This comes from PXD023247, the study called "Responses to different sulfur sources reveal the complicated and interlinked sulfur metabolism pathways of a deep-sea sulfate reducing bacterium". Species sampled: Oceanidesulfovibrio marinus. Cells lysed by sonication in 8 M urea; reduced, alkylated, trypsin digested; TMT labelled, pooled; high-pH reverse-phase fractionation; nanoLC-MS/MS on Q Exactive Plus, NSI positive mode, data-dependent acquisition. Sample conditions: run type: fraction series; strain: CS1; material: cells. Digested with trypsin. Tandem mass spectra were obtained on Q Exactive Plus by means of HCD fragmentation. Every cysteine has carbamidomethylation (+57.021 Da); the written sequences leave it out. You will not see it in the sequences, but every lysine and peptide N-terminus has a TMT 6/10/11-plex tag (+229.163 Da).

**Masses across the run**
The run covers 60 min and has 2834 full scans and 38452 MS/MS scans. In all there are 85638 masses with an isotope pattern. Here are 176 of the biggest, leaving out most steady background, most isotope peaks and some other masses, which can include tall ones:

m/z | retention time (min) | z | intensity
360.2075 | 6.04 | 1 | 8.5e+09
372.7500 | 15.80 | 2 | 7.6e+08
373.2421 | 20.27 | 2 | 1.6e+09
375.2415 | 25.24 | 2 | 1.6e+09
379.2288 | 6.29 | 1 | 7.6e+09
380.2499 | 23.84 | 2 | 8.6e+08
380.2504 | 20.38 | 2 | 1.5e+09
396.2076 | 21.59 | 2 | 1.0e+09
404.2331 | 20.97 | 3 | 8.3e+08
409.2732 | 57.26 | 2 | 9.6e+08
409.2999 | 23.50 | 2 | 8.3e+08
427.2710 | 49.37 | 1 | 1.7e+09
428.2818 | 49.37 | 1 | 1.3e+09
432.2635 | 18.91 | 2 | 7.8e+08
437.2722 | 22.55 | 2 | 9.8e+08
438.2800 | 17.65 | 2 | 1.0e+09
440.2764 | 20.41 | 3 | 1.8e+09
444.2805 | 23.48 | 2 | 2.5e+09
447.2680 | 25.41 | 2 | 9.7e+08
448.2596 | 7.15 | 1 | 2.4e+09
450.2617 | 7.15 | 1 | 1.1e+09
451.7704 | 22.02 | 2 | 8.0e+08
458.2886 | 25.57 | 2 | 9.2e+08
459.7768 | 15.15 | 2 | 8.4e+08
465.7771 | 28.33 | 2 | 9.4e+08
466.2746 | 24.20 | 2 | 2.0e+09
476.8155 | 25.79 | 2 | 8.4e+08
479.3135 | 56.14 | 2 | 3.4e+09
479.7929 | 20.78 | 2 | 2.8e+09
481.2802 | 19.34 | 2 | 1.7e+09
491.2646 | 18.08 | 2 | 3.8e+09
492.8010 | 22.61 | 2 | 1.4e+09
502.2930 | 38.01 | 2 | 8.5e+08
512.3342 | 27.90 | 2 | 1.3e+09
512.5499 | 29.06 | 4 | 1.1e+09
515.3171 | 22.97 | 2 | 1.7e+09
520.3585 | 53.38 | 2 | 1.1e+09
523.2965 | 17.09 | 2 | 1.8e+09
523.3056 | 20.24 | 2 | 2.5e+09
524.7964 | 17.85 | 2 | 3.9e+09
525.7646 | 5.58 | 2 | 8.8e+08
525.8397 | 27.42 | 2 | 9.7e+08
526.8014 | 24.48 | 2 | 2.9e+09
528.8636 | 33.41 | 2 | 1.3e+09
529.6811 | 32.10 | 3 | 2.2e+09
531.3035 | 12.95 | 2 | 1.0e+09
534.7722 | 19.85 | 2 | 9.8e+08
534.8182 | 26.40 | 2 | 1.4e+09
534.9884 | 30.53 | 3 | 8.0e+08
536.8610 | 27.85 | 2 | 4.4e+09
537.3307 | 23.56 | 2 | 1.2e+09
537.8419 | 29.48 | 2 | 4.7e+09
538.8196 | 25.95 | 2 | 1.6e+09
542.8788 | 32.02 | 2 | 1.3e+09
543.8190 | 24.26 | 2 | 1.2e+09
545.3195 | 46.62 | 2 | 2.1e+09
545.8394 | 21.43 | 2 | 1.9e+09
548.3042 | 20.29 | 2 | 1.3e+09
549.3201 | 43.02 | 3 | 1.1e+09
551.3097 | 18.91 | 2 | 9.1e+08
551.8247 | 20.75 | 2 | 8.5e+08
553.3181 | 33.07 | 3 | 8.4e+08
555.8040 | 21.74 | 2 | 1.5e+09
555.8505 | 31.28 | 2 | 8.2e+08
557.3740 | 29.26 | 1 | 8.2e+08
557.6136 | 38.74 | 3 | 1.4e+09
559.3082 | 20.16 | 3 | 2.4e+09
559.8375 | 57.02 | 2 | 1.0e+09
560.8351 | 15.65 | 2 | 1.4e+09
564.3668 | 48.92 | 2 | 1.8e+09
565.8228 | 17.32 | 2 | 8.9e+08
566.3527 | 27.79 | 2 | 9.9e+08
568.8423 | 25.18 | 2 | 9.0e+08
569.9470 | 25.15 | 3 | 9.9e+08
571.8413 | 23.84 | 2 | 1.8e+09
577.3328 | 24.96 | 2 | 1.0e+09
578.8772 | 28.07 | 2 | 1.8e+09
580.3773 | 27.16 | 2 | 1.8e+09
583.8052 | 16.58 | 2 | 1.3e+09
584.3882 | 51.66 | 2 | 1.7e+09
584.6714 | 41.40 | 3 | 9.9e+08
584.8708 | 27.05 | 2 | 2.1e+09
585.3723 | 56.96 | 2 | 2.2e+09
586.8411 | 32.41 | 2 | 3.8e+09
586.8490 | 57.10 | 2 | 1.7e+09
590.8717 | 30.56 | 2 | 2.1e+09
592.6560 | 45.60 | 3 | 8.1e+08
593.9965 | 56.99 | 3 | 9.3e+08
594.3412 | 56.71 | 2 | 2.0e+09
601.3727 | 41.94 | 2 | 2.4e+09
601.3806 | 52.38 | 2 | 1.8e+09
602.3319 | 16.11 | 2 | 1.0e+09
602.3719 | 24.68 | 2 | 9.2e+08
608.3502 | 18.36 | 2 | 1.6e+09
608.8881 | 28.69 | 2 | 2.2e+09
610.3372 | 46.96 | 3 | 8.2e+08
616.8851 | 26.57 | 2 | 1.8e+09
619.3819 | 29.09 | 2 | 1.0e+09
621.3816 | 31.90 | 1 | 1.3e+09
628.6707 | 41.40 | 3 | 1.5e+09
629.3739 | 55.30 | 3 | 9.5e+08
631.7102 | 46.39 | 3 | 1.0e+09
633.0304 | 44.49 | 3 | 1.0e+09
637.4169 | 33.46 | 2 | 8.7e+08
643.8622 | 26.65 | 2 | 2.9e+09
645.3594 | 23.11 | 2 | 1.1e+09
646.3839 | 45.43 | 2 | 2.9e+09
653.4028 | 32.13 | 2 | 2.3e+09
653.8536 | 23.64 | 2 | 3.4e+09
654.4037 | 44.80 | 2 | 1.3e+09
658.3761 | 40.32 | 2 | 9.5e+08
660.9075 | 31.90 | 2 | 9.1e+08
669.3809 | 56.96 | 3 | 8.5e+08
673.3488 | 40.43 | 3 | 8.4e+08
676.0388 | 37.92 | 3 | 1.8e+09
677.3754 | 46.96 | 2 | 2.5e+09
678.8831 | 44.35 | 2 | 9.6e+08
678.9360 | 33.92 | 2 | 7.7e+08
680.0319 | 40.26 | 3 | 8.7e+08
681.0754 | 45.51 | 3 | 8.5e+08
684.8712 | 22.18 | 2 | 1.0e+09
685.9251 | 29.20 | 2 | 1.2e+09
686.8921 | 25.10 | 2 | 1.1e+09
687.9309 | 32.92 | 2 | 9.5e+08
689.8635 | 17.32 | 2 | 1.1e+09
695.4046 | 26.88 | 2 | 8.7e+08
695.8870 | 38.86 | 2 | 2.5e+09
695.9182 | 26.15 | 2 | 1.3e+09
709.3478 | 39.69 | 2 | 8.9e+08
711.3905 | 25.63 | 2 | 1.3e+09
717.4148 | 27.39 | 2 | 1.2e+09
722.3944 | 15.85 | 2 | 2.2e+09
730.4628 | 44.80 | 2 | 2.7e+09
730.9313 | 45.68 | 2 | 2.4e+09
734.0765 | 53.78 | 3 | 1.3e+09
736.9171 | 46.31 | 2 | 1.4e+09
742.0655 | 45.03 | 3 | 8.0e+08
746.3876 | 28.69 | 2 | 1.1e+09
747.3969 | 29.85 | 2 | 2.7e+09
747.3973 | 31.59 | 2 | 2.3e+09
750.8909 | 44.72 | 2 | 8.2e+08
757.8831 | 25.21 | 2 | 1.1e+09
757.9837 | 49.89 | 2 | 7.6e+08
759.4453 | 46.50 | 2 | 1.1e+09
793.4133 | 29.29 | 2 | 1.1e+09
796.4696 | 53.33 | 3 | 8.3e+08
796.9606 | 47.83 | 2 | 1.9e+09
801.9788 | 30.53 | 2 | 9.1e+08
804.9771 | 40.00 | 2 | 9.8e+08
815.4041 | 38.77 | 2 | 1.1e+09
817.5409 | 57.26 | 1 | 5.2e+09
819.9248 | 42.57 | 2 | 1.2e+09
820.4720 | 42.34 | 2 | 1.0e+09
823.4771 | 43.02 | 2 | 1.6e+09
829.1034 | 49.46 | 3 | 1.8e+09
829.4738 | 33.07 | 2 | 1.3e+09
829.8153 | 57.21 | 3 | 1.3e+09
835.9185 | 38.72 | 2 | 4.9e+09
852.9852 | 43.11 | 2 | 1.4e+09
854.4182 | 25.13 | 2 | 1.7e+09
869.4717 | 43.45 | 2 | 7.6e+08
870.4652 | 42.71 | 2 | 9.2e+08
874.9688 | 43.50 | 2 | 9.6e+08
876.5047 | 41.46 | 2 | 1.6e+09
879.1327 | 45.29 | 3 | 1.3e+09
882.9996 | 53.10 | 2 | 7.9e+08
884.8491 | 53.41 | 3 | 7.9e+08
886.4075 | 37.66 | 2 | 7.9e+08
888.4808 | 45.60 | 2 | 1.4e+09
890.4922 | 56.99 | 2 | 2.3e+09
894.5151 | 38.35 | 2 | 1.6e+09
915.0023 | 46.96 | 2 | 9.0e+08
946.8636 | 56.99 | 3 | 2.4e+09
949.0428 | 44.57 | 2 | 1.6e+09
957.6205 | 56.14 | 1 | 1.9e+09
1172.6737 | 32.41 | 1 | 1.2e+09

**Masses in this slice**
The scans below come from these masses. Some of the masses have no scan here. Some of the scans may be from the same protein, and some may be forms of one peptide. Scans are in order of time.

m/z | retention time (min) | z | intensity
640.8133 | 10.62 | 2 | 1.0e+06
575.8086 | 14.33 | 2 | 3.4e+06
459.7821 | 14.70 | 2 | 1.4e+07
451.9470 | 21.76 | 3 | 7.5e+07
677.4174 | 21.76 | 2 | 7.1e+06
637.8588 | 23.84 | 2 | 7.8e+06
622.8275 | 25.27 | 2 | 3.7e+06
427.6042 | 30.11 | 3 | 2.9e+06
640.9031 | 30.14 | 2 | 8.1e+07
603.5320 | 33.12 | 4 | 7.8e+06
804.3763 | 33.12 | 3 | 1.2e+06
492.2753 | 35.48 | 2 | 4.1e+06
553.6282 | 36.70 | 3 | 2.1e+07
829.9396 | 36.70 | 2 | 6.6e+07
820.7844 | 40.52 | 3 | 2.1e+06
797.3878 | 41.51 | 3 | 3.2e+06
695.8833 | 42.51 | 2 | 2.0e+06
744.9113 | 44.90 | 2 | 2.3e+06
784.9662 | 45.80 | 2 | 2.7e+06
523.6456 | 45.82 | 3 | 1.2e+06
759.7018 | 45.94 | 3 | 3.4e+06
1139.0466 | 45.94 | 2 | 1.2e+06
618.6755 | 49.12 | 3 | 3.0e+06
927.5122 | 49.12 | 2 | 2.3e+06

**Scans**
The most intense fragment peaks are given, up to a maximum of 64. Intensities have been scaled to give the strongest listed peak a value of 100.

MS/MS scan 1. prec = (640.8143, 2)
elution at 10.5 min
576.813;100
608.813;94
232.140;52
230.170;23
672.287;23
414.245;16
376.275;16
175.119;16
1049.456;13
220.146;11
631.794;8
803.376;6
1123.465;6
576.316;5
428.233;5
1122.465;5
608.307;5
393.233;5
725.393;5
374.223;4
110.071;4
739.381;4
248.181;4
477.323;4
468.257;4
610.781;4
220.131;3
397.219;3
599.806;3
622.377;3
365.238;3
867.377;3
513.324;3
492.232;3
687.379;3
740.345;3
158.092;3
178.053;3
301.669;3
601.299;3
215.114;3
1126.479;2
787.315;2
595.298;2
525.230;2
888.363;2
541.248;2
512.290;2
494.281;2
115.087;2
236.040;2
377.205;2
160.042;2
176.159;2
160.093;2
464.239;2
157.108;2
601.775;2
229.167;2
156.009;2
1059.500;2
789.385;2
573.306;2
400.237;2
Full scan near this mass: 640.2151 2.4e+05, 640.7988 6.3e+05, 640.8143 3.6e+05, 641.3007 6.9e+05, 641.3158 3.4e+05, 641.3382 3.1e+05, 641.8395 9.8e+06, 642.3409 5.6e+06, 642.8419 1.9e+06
Peak annotations:
175.119 → y1
414.245 → y4
789.385 → y7
377.205 → b1
492.232 → b2
867.377 → b5
157.108 → y1-H2O
158.092 → y1-NH3
397.219 → y4-NH3
725.393 → y7-CH4SO
428.233 → b2-CH4SO
803.376 → b5-CH4SO
464.239 → a2
608.813 → prec-CH4SO^2+
230.170 → whole tag
Assignment: M(ox)DM(ox)VEPAAR
P(correct): 40%
Next best: nothing close
From: GTPase Der (der, A0ABX6NJX6), if the peptide is right
Another precursor seems to contribute: YTDMHGDGR, 2+, precursor 640.80. Ions: y2 232.140, b2 494.281, y5 541.248, y6 672.287, b4 740.345, y7 787.315, y8 888.363, b7 1049.456

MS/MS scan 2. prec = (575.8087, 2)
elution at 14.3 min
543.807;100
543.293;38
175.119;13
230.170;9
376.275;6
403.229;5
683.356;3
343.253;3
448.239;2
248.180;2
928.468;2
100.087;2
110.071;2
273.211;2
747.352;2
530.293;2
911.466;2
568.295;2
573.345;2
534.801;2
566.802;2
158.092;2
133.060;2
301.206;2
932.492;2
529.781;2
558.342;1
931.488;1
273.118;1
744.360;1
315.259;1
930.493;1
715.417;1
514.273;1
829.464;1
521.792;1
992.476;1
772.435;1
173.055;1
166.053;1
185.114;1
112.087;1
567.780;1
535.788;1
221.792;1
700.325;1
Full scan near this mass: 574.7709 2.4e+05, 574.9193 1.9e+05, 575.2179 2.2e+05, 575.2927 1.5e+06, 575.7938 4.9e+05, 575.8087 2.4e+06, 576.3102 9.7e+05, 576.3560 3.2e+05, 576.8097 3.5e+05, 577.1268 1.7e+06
Peak annotations:
175.119 → y1
343.253 → b1
573.345 → b3
715.417 → b5
772.435 → b6
829.464 → b7
158.092 → y1-NH3
514.273 → y6-CH4SO
744.360 → y8-CH4SO
315.259 → a1
543.807 → prec-CH4SO^2+
566.802 → prec-H2O^2+
112.087 → imm. R-NH3
230.170 → whole tag
Assignment: LTEAAGGM(ox)R
P(correct): 90%
Next best: nothing close
From: Crossover junction endodeoxyribonuclease RuvC (ruvC, A0A6P1ZLR3)

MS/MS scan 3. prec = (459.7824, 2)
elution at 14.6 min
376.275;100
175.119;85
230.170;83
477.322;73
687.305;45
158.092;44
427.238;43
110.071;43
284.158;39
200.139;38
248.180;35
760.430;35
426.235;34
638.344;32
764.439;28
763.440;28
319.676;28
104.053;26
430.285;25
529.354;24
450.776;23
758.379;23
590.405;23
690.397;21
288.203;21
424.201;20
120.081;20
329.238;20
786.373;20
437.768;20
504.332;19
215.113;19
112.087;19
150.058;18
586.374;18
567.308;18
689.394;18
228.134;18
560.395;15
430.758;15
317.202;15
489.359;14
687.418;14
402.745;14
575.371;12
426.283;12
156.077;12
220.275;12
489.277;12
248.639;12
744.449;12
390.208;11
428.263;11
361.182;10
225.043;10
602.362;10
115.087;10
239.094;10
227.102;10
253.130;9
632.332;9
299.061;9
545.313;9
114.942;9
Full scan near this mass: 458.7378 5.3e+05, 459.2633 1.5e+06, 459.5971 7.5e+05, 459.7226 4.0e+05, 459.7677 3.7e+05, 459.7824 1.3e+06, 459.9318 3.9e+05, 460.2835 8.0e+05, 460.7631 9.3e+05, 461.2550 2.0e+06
Peak annotations:
175.119 → y1
390.208 → y4
489.277 → y5
602.362 → y6
317.202 → b1
430.285 → b2
529.354 → b3
586.374 → b4
687.418 → b5
744.449 → b6
158.092 → y1-NH3
215.113 → y2-NH3
450.776 → prec-H2O^2+
112.087 → imm. R-NH3
230.170 → whole tag
Assignment: SIVGTGR
P(correct): 99%
Next best: nothing close
From: Crossover junction endodeoxyribonuclease RuvC (ruvC, A0A6P1ZLR3)

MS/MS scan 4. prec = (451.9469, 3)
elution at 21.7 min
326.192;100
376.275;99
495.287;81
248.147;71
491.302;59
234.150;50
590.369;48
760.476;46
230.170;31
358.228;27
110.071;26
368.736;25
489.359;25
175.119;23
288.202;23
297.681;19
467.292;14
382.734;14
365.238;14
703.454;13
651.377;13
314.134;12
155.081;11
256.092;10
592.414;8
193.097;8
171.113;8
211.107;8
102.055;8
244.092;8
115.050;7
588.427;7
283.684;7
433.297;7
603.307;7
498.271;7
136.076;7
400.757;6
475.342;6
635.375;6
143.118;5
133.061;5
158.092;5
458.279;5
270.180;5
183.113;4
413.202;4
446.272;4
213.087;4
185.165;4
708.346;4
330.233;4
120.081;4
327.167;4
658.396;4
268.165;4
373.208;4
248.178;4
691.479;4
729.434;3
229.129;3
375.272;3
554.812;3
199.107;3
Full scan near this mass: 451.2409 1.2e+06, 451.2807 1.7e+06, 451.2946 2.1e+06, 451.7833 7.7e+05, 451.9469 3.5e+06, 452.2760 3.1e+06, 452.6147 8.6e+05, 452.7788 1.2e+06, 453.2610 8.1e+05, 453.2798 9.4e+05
Peak annotations:
376.275 → y1
491.302 → y2
590.369 → y3
703.454 → y4
760.476 → y5
358.228 → b2
495.287 → b3
248.147 → b3^2+
297.681 → b4^2+
651.377 → b5
326.192 → b5^2+
382.734 → b6^2+
330.233 → a2
467.292 → a3
446.272 → prec-NH3^3+
143.118 → internal GL-CO
171.113 → internal GL
270.180 → internal VGL
110.071 → imm. H
230.170 → whole tag
Assignment: GAHVGLVDK
P(correct): 99%
Next best: nothing close
From: Guanylate kinase (gmk, A0A6P1ZA89)

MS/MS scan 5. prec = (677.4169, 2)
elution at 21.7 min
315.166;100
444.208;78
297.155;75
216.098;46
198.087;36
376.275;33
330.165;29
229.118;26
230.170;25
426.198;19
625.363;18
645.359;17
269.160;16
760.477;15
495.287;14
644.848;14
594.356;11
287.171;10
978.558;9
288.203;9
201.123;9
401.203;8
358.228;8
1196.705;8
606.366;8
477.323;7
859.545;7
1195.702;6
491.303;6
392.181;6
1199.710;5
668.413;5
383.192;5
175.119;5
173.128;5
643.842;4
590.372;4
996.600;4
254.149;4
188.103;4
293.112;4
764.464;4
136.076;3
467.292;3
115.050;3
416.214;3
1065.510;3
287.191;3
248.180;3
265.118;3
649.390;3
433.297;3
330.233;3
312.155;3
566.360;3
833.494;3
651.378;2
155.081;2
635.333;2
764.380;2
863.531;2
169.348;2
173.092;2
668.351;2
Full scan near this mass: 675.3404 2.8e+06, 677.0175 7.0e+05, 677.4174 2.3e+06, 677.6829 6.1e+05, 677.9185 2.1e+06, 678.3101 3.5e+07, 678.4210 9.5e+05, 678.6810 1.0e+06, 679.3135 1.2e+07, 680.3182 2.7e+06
Same neutral mass as scan 4, in a different charge state and at about the same time. Shared peaks include that scan's b2, b3, b5, y1, y2, y3 and y5.
Peak annotations:
376.275 → y1
491.303 → y2
590.372 → y3
760.477 → y5
859.545 → y6
996.600 → y7
287.191 → b1
358.228 → b2
495.287 → b3
594.356 → b4
651.378 → b5
764.464 → b6
863.531 → b7
978.558 → b8
330.233 → a2
467.292 → a3
566.360 → a4
668.413 → prec-H2O^2+
230.170 → whole tag
Assignment: GAHVGLVDK
P(correct): 99%
Next best: nothing close
From: Guanylate kinase (gmk, A0A6P1ZA89)

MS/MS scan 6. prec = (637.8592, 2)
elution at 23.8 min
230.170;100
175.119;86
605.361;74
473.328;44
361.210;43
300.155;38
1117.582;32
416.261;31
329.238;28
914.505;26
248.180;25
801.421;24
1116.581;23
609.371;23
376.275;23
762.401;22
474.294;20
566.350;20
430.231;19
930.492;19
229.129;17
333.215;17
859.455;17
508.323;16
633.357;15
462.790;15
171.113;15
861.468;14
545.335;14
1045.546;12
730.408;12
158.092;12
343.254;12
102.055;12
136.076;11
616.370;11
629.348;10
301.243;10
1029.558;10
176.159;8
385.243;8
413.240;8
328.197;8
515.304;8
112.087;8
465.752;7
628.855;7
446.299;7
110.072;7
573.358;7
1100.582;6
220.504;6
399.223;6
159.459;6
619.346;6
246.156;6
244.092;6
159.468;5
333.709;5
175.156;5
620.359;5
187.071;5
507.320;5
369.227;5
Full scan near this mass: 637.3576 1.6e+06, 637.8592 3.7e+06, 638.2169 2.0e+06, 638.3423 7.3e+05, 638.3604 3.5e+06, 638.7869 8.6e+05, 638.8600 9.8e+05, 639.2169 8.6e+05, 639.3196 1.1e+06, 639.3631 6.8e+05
Peak annotations:
175.119 → y1
246.156 → y2
416.261 → y4
801.421 → y8
914.505 → y9
361.210 → b1
474.294 → b2
545.335 → b3
616.370 → b4
730.408 → b5
859.455 → b6
930.492 → b7
1029.558 → b8
158.092 → y1-NH3
229.129 → y2-NH3
328.197 → y3-NH3
333.215 → a1
446.299 → a2
628.855 → prec-H2O^2+
629.348 → prec-NH3^2+
300.155 → internal EAV
102.055 → imm. E
112.087 → imm. R-NH3
230.170 → whole tag
Assignment: MIAANEAVAR
P(correct): 99%
Next best: nothing close
From: Ribonuclease R (rnr, A0ABX6N9Z5)

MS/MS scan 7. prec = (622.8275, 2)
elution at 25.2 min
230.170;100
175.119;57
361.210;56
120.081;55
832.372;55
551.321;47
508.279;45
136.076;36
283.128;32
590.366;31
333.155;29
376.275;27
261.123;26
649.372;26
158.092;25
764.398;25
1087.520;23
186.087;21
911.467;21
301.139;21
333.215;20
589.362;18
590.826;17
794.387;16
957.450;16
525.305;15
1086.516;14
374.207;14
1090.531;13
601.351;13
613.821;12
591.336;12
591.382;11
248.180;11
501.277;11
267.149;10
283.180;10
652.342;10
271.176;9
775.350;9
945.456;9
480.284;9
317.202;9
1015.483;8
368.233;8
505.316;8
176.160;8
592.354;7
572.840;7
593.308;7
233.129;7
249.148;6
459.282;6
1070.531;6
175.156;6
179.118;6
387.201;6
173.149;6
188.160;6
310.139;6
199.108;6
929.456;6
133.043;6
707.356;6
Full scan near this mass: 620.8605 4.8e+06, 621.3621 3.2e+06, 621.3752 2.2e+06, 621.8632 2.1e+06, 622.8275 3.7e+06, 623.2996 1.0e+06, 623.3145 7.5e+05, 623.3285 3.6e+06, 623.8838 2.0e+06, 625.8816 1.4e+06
Peak annotations:
175.119 → y1
652.342 → y5
317.202 → b1
593.308 → b3
707.356 → b4
794.387 → b5
957.450 → b6
1070.531 → b7
158.092 → y1-NH3
271.176 → y2-NH3
929.456 → a6
613.821 → prec-H2O^2+
120.081 → imm. F
136.076 → imm. Y
230.170 → whole tag
Assignment: SFENSYIR
P(correct): 99%
Next best: nothing close
From: Fis family transcriptional regulator (DQK91_19200, A0A6P1ZC26)

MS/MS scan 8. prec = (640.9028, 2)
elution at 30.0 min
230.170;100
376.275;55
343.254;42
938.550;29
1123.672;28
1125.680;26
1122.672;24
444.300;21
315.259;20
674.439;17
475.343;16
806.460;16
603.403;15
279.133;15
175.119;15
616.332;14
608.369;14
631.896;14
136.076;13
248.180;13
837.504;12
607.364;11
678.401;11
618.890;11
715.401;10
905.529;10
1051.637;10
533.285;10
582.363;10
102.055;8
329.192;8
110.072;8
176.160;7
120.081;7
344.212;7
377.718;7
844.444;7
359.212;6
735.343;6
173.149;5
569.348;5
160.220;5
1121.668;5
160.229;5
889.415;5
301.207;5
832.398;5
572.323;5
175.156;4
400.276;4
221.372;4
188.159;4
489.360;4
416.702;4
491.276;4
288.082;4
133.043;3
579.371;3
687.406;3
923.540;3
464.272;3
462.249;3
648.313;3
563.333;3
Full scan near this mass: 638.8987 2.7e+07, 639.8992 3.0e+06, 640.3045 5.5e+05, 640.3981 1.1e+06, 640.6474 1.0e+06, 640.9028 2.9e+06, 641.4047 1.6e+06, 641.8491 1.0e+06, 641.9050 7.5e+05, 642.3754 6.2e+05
Peak annotations:
376.275 → y1
475.343 → y2
603.403 → y3
674.439 → y4
837.504 → y5
938.550 → y6
343.254 → b1
444.300 → b2
607.364 → b3
678.401 → b4
806.460 → b5
905.529 → b6
315.259 → a1
579.371 → a3
631.896 → prec-H2O^2+
136.076 → imm. Y
230.170 → whole tag
Assignment: LTYAQVK
P(correct): 99%
Next best: nothing close
From: Ribonuclease R (rnr, A0ABX6N9Z5)

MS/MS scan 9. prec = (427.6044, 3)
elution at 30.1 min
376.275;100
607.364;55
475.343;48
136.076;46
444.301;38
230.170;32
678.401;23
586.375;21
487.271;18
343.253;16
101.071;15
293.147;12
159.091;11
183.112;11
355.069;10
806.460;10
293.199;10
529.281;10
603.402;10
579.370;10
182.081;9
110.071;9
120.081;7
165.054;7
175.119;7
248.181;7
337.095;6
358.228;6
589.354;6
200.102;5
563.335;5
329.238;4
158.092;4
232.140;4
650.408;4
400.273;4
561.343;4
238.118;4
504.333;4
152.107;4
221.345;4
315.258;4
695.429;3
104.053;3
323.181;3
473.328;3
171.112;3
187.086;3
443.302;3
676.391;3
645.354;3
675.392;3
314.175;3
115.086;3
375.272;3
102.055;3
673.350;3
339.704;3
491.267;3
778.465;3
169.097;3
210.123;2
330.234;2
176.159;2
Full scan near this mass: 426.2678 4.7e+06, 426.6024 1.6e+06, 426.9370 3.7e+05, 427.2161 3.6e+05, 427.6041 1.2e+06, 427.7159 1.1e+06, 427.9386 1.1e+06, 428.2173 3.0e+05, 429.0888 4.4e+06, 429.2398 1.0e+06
Same neutral mass as scan 8, in a different charge state and at about the same time. Recurring here: that scan's b1, b2, b3, b4, b5, y1, y2 and y3.
Peak annotations:
376.275 → y1
475.343 → y2
603.402 → y3
343.253 → b1
444.301 → b2
607.364 → b3
678.401 → b4
806.460 → b5
586.375 → y3-NH3
589.354 → b3-H2O
315.258 → a1
579.370 → a3
650.408 → a4
778.465 → a5
200.102 → internal AQ
101.071 → imm. Q
136.076 → imm. Y
230.170 → whole tag
Assignment: LTYAQVK
P(correct): 99%
Next best: nothing close
From: Ribonuclease R (rnr, A0ABX6N9Z5)

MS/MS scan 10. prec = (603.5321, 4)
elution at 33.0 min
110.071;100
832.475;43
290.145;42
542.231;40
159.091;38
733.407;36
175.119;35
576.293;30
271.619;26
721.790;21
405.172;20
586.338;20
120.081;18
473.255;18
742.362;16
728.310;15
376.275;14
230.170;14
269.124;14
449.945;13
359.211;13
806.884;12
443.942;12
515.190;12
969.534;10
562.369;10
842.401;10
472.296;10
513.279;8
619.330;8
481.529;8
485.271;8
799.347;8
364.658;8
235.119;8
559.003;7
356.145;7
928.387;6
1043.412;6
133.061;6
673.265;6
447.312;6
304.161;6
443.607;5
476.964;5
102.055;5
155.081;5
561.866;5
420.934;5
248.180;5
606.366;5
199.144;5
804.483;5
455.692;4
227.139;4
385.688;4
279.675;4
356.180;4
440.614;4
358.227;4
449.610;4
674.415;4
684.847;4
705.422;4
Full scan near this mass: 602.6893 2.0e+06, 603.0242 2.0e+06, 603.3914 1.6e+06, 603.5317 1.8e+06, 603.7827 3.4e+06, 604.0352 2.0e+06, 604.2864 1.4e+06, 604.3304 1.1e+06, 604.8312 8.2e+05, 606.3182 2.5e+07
Peak annotations:
175.119 → y1
290.145 → y2
405.172 → y3
542.231 → y4
271.619 → y4^2+
728.310 → y5
364.658 → y5^2+
799.347 → y6
928.387 → y7
1043.412 → y8
673.265 → y11^2+
721.790 → y12^2+
481.529 → y12^3+
358.227 → b1
473.255 → b2
586.338 → b3
733.407 → b4
832.475 → b5
969.534 → b6
485.271 → b6^2+
619.330 → b9^2+
684.847 → b10^2+
742.362 → b11^2+
806.884 → b12^2+
842.401 → b13^2+
356.145 → y5-NH3^2+
455.692 → y7-H2O^2+
804.483 → a5
155.081 → internal PG
235.119 → internal HP
269.124 → internal PGN
515.190 → internal PGNMD
102.055 → imm. E
110.071 → imm. H
120.081 → imm. F
159.091 → imm. W
230.170 → whole tag
Assignment: QDIFVHPGNMDEAWHDDR
P(correct): 99%
Next best: nothing close
From: Ribonuclease R (rnr, A0ABX6N9Z5)

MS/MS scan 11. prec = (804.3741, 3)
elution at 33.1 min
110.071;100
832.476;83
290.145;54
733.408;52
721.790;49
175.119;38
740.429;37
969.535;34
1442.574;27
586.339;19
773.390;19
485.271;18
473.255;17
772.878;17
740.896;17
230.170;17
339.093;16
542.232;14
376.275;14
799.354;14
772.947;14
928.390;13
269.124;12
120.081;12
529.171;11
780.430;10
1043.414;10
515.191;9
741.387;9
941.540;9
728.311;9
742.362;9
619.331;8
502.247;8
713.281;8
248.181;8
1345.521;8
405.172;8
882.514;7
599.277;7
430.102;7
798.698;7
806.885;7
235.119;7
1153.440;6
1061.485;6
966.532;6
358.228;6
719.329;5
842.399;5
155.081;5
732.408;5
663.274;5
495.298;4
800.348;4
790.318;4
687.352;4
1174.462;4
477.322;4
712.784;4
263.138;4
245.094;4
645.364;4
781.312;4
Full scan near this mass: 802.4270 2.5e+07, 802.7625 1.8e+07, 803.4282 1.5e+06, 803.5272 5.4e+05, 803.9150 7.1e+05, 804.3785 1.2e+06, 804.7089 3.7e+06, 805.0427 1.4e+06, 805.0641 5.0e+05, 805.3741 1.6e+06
The same neutral mass as scan 10, at another charge and at about the same time. Shared peaks include that scan's y2, y3, y4, y5, y6, y7, y8 and y12^2+.
Peak annotations:
175.119 → y1
290.145 → y2
405.172 → y3
542.232 → y4
728.311 → y5
799.354 → y6
928.390 → y7
1043.414 → y8
1174.462 → y9
1345.521 → y11
1442.574 → y12
721.790 → y12^2+
790.318 → y13^2+
358.228 → b1
473.255 → b2
586.339 → b3
733.408 → b4
832.476 → b5
969.535 → b6
485.271 → b6^2+
619.331 → b9^2+
742.362 → b11^2+
806.885 → b12^2+
842.399 → b13^2+
1061.485 → b16^2+
712.784 → y12-H2O^2+
713.281 → y12-NH3^2+
781.312 → y13-H2O^2+
941.540 → a6
798.698 → prec-NH3^3+
155.081 → internal PG
235.119 → internal HP
269.124 → internal PGN
515.191 → internal PGNMD
110.071 → imm. H
120.081 → imm. F
230.170 → whole tag
Assignment: QDIFVHPGNMDEAWHDDR
P(correct): 99%
Next best: nothing close
From: Ribonuclease R (rnr, A0ABX6N9Z5)

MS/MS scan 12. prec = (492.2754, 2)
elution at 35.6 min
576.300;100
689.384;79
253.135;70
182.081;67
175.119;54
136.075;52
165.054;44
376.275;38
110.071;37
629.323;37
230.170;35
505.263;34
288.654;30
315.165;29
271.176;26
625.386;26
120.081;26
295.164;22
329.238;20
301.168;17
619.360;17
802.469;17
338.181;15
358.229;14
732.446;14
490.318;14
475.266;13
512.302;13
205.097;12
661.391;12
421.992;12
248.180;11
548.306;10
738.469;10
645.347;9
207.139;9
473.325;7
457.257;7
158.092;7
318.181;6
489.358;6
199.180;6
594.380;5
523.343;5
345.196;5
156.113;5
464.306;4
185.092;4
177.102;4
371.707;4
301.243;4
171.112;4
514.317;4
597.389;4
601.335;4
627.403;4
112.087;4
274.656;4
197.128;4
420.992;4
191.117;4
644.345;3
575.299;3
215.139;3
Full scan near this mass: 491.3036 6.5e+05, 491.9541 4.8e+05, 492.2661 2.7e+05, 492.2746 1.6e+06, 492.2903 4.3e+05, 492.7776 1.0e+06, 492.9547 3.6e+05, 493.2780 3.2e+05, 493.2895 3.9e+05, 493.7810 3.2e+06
Peak annotations: none made
Assignment: no confident match

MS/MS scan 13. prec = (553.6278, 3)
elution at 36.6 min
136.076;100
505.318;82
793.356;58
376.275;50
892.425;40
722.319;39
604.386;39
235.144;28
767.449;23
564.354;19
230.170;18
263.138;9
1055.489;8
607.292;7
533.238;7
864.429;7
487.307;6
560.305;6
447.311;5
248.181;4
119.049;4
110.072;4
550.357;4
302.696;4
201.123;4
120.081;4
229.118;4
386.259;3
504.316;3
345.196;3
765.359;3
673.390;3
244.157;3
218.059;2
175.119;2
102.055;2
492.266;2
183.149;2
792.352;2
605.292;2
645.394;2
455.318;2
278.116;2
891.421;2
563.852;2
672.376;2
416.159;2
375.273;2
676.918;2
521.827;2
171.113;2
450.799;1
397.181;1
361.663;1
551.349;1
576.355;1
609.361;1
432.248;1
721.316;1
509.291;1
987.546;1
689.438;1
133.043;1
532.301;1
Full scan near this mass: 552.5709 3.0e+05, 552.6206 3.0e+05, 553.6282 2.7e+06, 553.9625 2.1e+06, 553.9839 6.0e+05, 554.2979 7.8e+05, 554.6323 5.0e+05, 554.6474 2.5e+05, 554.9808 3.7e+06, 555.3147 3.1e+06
Peak annotations:
376.275 → y1
505.318 → y2
604.386 → y3
302.696 → y3^2+
767.449 → y4
345.196 → b1
492.266 → b2
607.292 → b3
722.319 → b4
793.356 → b5
892.425 → b6
1055.489 → b7
487.307 → y2-H2O
244.157 → y2-H2O^2+
765.359 → a5
864.429 → a6
171.113 → internal AV
201.123 → internal VE-CO
229.118 → internal VE
235.144 → internal VY-CO
263.138 → internal VY
102.055 → imm. E
120.081 → imm. F
136.076 → imm. Y
230.170 → whole tag
Assignment: DFDDAVYVEK
P(correct): 99%
Next best: nothing close
From: Ribonuclease R (rnr, A0ABX6N9Z5)

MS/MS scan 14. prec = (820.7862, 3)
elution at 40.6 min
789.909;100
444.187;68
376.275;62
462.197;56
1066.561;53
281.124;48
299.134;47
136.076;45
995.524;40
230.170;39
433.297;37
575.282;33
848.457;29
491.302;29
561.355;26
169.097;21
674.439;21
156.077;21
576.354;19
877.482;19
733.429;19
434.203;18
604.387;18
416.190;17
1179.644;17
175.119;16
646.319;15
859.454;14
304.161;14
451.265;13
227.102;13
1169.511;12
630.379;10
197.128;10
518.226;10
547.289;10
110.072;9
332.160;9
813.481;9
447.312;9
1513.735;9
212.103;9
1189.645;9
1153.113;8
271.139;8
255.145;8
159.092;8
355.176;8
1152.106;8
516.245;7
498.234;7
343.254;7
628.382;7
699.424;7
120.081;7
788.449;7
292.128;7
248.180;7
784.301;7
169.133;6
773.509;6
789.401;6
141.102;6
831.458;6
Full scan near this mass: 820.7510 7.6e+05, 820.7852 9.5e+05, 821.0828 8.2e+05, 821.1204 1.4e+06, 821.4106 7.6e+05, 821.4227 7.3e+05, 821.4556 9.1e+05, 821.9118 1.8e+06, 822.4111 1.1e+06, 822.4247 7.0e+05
Peak annotations:
175.119 → y1
304.161 → y2
343.254 → b1
788.449 → b5
630.379 → b7^2+
230.170 → whole tag
Assignment: IICATNKPLEQMVAEER
P(correct): 50%
Next best: nothing close
From: Fis family transcriptional regulator (DQK91_19200, A0A6P1ZC26), if the peptide is right

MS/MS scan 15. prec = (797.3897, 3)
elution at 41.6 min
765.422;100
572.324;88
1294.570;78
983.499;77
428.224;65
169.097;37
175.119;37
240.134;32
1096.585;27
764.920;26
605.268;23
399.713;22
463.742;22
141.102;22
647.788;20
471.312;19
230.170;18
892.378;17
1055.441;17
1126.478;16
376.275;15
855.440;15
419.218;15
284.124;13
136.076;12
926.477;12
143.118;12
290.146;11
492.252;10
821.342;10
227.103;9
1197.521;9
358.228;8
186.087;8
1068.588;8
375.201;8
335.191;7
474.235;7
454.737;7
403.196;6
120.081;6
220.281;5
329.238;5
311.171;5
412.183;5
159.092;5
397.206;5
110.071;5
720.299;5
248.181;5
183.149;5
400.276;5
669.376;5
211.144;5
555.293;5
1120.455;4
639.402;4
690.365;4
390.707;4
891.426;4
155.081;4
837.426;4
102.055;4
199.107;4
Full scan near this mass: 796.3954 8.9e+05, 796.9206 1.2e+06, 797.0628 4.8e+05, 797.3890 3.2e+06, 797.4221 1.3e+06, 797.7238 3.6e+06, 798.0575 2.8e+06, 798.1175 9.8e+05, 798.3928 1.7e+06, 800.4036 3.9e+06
Peak annotations:
175.119 → y1
290.146 → y2
605.268 → y4
720.299 → y5
821.342 → y6
892.378 → y7
1055.441 → y8
1126.478 → y9
1197.521 → y10
1294.570 → y11
647.788 → y11^2+
329.238 → b1
400.276 → b2
572.324 → b4
669.376 → b5
855.440 → b7
926.477 → b8
983.499 → b9
1096.585 → b10
837.426 → b7-H2O
1068.588 → a10
141.102 → internal PA-CO
169.097 → internal PA
183.149 → internal IP-CO
186.087 → internal GAG
199.107 → internal PE-CO
211.144 → internal IP
227.103 → internal PE
240.134 → internal PAA
284.124 → internal PEG
403.196 → internal PAAY
412.183 → internal PEGAG
474.235 → internal PAAYA
102.055 → imm. E
136.076 → imm. Y
159.092 → imm. W
230.170 → whole tag
Assignment: VAGDPEGAGIPAAYATDWEDR
P(correct): 99%
Next best: nothing close
From: Amino acid dehydrogenase (E8L03_17190, A0ABX6NIS7)

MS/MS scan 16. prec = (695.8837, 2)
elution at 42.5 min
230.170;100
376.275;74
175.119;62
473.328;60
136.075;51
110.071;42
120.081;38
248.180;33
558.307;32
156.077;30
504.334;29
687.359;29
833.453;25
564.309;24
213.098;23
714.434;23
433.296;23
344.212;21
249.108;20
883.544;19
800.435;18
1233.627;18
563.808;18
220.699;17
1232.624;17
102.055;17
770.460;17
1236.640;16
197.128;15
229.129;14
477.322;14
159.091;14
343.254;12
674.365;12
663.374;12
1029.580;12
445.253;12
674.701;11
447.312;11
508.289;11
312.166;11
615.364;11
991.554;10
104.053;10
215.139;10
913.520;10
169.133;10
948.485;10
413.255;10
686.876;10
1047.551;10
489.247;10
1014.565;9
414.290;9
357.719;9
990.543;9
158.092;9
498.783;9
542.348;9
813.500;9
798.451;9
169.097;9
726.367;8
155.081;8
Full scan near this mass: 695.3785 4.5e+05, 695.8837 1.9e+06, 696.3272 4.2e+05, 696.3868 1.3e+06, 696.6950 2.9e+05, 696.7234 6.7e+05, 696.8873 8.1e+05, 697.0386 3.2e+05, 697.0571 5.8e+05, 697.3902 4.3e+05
Peak annotations:
175.119 → y1
833.453 → y7
948.485 → y8
1047.551 → y9
344.212 → b1
558.307 → b3
800.435 → b5
913.520 → b6
1014.565 → b7
158.092 → y1-NH3
229.129 → y2-NH3
686.876 → prec-H2O^2+
102.055 → imm. E
104.053 → imm. M
230.170 → whole tag
Assignment: NVDEILTMAR
P(correct): 99%
Next best: nothing close
From: GTPase Der (der, A0ABX6NJX6)

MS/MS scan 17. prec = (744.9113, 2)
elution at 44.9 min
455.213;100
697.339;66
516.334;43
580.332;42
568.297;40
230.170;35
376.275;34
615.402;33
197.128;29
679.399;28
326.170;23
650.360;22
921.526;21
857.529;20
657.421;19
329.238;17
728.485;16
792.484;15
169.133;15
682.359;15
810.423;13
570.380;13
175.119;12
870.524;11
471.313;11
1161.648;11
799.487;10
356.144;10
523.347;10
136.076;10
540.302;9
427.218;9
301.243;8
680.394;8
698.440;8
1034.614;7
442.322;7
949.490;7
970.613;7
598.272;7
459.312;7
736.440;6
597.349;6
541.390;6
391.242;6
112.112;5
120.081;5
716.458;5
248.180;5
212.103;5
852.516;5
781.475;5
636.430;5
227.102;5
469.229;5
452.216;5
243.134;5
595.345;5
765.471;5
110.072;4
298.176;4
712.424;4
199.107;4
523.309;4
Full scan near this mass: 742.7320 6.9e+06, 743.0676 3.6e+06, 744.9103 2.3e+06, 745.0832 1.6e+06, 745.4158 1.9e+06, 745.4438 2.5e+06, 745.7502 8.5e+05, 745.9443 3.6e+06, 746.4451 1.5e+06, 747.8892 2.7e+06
Peak annotations: none made
Assignment: unassigned

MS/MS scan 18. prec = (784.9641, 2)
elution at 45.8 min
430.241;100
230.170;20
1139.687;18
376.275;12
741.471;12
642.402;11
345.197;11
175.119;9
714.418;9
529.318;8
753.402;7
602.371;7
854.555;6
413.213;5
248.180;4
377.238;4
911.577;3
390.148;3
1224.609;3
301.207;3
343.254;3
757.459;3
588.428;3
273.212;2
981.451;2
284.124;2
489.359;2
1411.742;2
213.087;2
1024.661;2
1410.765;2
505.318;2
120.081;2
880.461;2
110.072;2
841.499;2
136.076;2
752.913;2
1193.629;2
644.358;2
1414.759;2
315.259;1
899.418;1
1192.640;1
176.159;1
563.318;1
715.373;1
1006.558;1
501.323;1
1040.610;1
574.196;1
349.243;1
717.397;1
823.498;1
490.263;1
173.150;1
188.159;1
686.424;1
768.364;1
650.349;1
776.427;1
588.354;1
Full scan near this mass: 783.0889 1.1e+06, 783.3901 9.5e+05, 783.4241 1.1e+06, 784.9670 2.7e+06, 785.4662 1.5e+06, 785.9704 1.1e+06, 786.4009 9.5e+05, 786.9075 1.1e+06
Peak annotations:
175.119 → y1
430.241 → y4
715.373 → y7
1040.610 → y10
301.207 → b1
529.318 → b3
642.402 → b4
741.471 → b5
854.555 → b6
911.577 → b7
1024.661 → b8
1139.687 → b9
413.213 → y4-NH3
273.212 → a1
501.323 → a3
213.087 → internal DP
230.170 → whole tag
Assignment: AEVIVLGIDPGTR
P(correct): 99%
Next best: nothing close
From: Crossover junction endodeoxyribonuclease RuvC (ruvC, A0A6P1ZLR3)

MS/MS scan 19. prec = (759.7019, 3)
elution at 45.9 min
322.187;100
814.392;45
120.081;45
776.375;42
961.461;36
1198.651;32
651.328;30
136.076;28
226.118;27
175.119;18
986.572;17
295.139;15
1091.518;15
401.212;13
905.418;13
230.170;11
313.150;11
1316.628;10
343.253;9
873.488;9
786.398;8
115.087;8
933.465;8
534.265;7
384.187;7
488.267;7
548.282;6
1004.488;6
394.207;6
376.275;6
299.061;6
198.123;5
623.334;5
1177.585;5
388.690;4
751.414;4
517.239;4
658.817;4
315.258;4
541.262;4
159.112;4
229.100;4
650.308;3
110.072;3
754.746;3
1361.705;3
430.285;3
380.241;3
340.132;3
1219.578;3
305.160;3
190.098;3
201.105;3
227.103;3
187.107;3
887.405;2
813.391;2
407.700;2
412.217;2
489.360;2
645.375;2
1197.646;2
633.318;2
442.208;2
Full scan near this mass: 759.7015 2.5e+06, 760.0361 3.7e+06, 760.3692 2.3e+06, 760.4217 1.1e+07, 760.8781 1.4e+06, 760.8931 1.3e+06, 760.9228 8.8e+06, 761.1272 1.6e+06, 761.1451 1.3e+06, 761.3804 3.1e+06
Peak annotations:
175.119 → y1
401.212 → y3
548.282 → y4
776.375 → y6
388.690 → y6^2+
905.418 → y7
1004.488 → y8
1091.518 → y9
1219.578 → y10
1316.628 → y11
658.817 → y11^2+
488.267 → b3
651.328 → b4
814.392 → b5
961.461 → b6
384.187 → y3-NH3
887.405 → y7-H2O
650.308 → y11-NH3^2+
633.318 → b4-H2O
623.334 → a4
786.398 → a5
933.465 → a6
159.112 → internal SV-CO
187.107 → internal SV
198.123 → internal PQ-CO
201.105 → internal PM-CO
226.118 → internal PQ
227.103 → internal EP
229.100 → internal PM
295.139 → internal PQS-H2O
313.150 → internal PQS
412.217 → internal PQSV
541.262 → internal PQSVE
120.081 → imm. F
136.076 → imm. Y
230.170 → whole tag
Assignment: GNSYYFPQSVEPMFPER
P(correct): 99%
Next best: nothing close
From: Ribonuclease R (rnr, A0ABX6N9Z5)

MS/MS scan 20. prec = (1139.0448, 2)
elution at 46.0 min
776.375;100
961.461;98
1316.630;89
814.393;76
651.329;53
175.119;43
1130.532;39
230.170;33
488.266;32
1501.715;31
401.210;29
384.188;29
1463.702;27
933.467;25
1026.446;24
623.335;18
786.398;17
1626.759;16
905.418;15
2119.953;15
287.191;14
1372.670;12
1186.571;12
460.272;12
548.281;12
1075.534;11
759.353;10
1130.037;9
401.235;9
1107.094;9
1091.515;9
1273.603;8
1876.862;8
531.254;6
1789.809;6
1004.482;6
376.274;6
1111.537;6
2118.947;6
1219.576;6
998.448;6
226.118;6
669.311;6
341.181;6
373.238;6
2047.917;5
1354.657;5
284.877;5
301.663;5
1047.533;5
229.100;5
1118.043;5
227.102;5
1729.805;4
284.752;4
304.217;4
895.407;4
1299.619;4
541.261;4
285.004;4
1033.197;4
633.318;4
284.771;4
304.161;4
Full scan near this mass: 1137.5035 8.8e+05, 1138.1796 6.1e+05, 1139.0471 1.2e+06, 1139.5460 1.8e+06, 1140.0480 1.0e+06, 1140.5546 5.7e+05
The same neutral mass as scan 19, at another charge and at about the same time. Recurring here: that scan's y3, y4, y6, y7, y8, y9, y10 and y11.
Peak annotations:
175.119 → y1
304.161 → y2
401.210 → y3
548.281 → y4
776.375 → y6
905.418 → y7
1004.482 → y8
1091.515 → y9
1219.576 → y10
1316.630 → y11
1463.702 → y12
1626.759 → y13
1789.809 → y14
895.407 → y14^2+
287.191 → b1
401.235 → b2
488.266 → b3
651.329 → b4
814.393 → b5
961.461 → b6
1186.571 → b8
1273.603 → b9
1372.670 → b10
1501.715 → b11
1729.805 → b13
1876.862 → b14
384.188 → y3-NH3
531.254 → y4-NH3
759.353 → y6-NH3
633.318 → b4-H2O
1354.657 → b10-H2O
373.238 → a2
460.272 → a3
623.335 → a4
786.398 → a5
933.467 → a6
1130.037 → prec-H2O^2+
1130.532 → prec-NH3^2+
226.118 → internal PQ
227.102 → internal EP
229.100 → internal PM
541.261 → internal PQSVE
230.170 → whole tag
Assignment: GNSYYFPQSVEPMFPER
P(correct): 99%
Next best: nothing close
From: Ribonuclease R (rnr, A0ABX6N9Z5)

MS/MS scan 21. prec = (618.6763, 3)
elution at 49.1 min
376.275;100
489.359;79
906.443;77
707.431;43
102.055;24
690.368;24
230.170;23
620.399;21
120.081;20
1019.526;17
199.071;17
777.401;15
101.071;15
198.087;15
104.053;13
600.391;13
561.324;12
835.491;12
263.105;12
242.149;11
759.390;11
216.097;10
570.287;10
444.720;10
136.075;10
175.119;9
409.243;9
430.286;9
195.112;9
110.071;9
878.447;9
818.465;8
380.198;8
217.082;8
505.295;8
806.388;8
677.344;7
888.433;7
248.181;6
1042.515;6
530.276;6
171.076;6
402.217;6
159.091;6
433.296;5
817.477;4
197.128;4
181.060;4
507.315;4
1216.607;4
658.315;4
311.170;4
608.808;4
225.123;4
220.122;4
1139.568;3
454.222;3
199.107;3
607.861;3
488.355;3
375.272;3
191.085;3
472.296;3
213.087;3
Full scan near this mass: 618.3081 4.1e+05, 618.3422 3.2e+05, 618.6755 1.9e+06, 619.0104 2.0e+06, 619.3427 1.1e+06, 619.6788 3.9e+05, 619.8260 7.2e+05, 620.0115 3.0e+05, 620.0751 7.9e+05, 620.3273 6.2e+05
Peak annotations:
376.275 → y1
489.359 → y2
620.399 → y3
707.431 → y4
835.491 → y5
430.286 → b2
561.324 → b3
690.368 → b4
777.401 → b5
906.443 → b6
1019.526 → b7
817.477 → y5-H2O
818.465 → y5-NH3
409.243 → y5-H2O^2+
759.390 → b5-H2O
888.433 → b6-H2O
1216.607 → b9-H2O
878.447 → a6
198.087 → internal QS-H2O
199.071 → internal ES-H2O
216.097 → internal QS
217.082 → internal ES
242.149 → internal IQ
101.071 → imm. Q
102.055 → imm. E
104.053 → imm. M
230.170 → whole tag
Assignment: SIMESEIQSMIK
P(correct): 99%
Next best: nothing close
From: Motility protein A (DQK91_02095, A0A6P1ZLR4)

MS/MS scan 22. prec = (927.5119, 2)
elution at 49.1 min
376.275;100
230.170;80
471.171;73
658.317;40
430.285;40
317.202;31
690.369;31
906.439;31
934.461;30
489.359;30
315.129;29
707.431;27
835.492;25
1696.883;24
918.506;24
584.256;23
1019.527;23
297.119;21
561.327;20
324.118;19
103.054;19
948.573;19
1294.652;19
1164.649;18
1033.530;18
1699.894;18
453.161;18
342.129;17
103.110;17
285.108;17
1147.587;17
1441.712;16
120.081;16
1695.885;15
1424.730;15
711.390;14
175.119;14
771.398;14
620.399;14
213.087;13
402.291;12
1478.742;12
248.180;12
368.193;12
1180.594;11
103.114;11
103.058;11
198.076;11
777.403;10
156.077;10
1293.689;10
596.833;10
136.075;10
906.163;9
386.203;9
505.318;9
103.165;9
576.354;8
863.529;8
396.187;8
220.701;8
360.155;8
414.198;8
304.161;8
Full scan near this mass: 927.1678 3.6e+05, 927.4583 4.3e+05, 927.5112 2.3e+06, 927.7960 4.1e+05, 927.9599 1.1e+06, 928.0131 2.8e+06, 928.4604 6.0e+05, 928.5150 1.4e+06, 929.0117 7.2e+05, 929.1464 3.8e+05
The same neutral mass as scan 21, at another charge and at about the same time. Recurring here: that scan's b5, b6, b7, y1, y2, y3, y4 and y5.
Peak annotations:
376.275 → y1
489.359 → y2
620.399 → y3
707.431 → y4
835.492 → y5
948.573 → y6
1164.649 → y8
1293.689 → y9
1424.730 → y10
317.202 → b1
430.285 → b2
561.327 → b3
690.369 → b4
777.403 → b5
906.439 → b6
1019.527 → b7
1147.587 → b8
1478.742 → b11
402.291 → a2
918.506 → prec-H2O^2+
230.170 → whole tag
Assignment: SIMESEIQSMIK
P(correct): 99%
Next best: nothing close
From: Motility protein A (DQK91_02095, A0A6P1ZLR4)

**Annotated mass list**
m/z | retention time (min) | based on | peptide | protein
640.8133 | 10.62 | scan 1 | M(ox)DM(ox)VEPAAR (only a guess) | der, if the peptide is right
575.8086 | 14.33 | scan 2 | LTEAAGGM(ox)R | ruvC
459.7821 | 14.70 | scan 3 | SIVGTGR | ruvC
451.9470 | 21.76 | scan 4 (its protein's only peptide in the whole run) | GAHVGLVDK | gmk (rests on one peptide)
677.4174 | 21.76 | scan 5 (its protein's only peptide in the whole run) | GAHVGLVDK | gmk (rests on one peptide)
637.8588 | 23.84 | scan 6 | MIAANEAVAR | rnr
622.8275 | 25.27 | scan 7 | SFENSYIR | Fis family transcriptional regulator (A0A6P1ZC26)
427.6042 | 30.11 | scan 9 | LTYAQVK | rnr
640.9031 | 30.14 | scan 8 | LTYAQVK | rnr
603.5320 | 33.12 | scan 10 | QDIFVHPGNMDEAWHDDR | rnr
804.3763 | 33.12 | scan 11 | QDIFVHPGNMDEAWHDDR | rnr
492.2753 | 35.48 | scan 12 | unlabelled | -
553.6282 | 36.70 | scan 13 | DFDDAVYVEK | rnr
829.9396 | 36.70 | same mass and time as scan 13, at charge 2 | DFDDAVYVEK | rnr
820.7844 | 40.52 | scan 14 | IICATNKPLEQMVAEER (only a guess) | Fis family transcriptional regulator (A0A6P1ZC26), if the peptide is right
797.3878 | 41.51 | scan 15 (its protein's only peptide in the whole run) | VAGDPEGAGIPAAYATDWEDR | Amino acid dehydrogenase (A0ABX6NIS7) (rests on one peptide)
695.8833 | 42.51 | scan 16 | NVDEILTMAR | der
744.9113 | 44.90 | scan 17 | unlabelled | -
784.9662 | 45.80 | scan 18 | AEVIVLGIDPGTR | ruvC
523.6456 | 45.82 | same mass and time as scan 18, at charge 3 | AEVIVLGIDPGTR | ruvC
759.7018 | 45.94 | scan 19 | GNSYYFPQSVEPMFPER | rnr
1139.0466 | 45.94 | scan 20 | GNSYYFPQSVEPMFPER | rnr
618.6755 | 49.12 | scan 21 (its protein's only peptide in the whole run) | SIMESEIQSMIK | Motility protein A (A0A6P1ZLR4) (rests on one peptide)
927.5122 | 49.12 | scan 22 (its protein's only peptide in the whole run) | SIMESEIQSMIK | Motility protein A (A0A6P1ZLR4) (rests on one peptide)

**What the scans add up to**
- Scans 2, 3 and 18: 3 peptides of Crossover junction endodeoxyribonuclease RuvC (ruvC, A0A6P1ZLR3). These scans cover residues 2-14, 113-119 and 167-175 of its 175 residues.
- Scans 6, 8, 9, 10, 11, 13, 19 and 20: 5 peptides of Ribonuclease R (rnr, A0ABX6N9Z5). These scans cover residues 103-120, 276-285, 317-333, 378-384 and 461-470 of its 722 residues.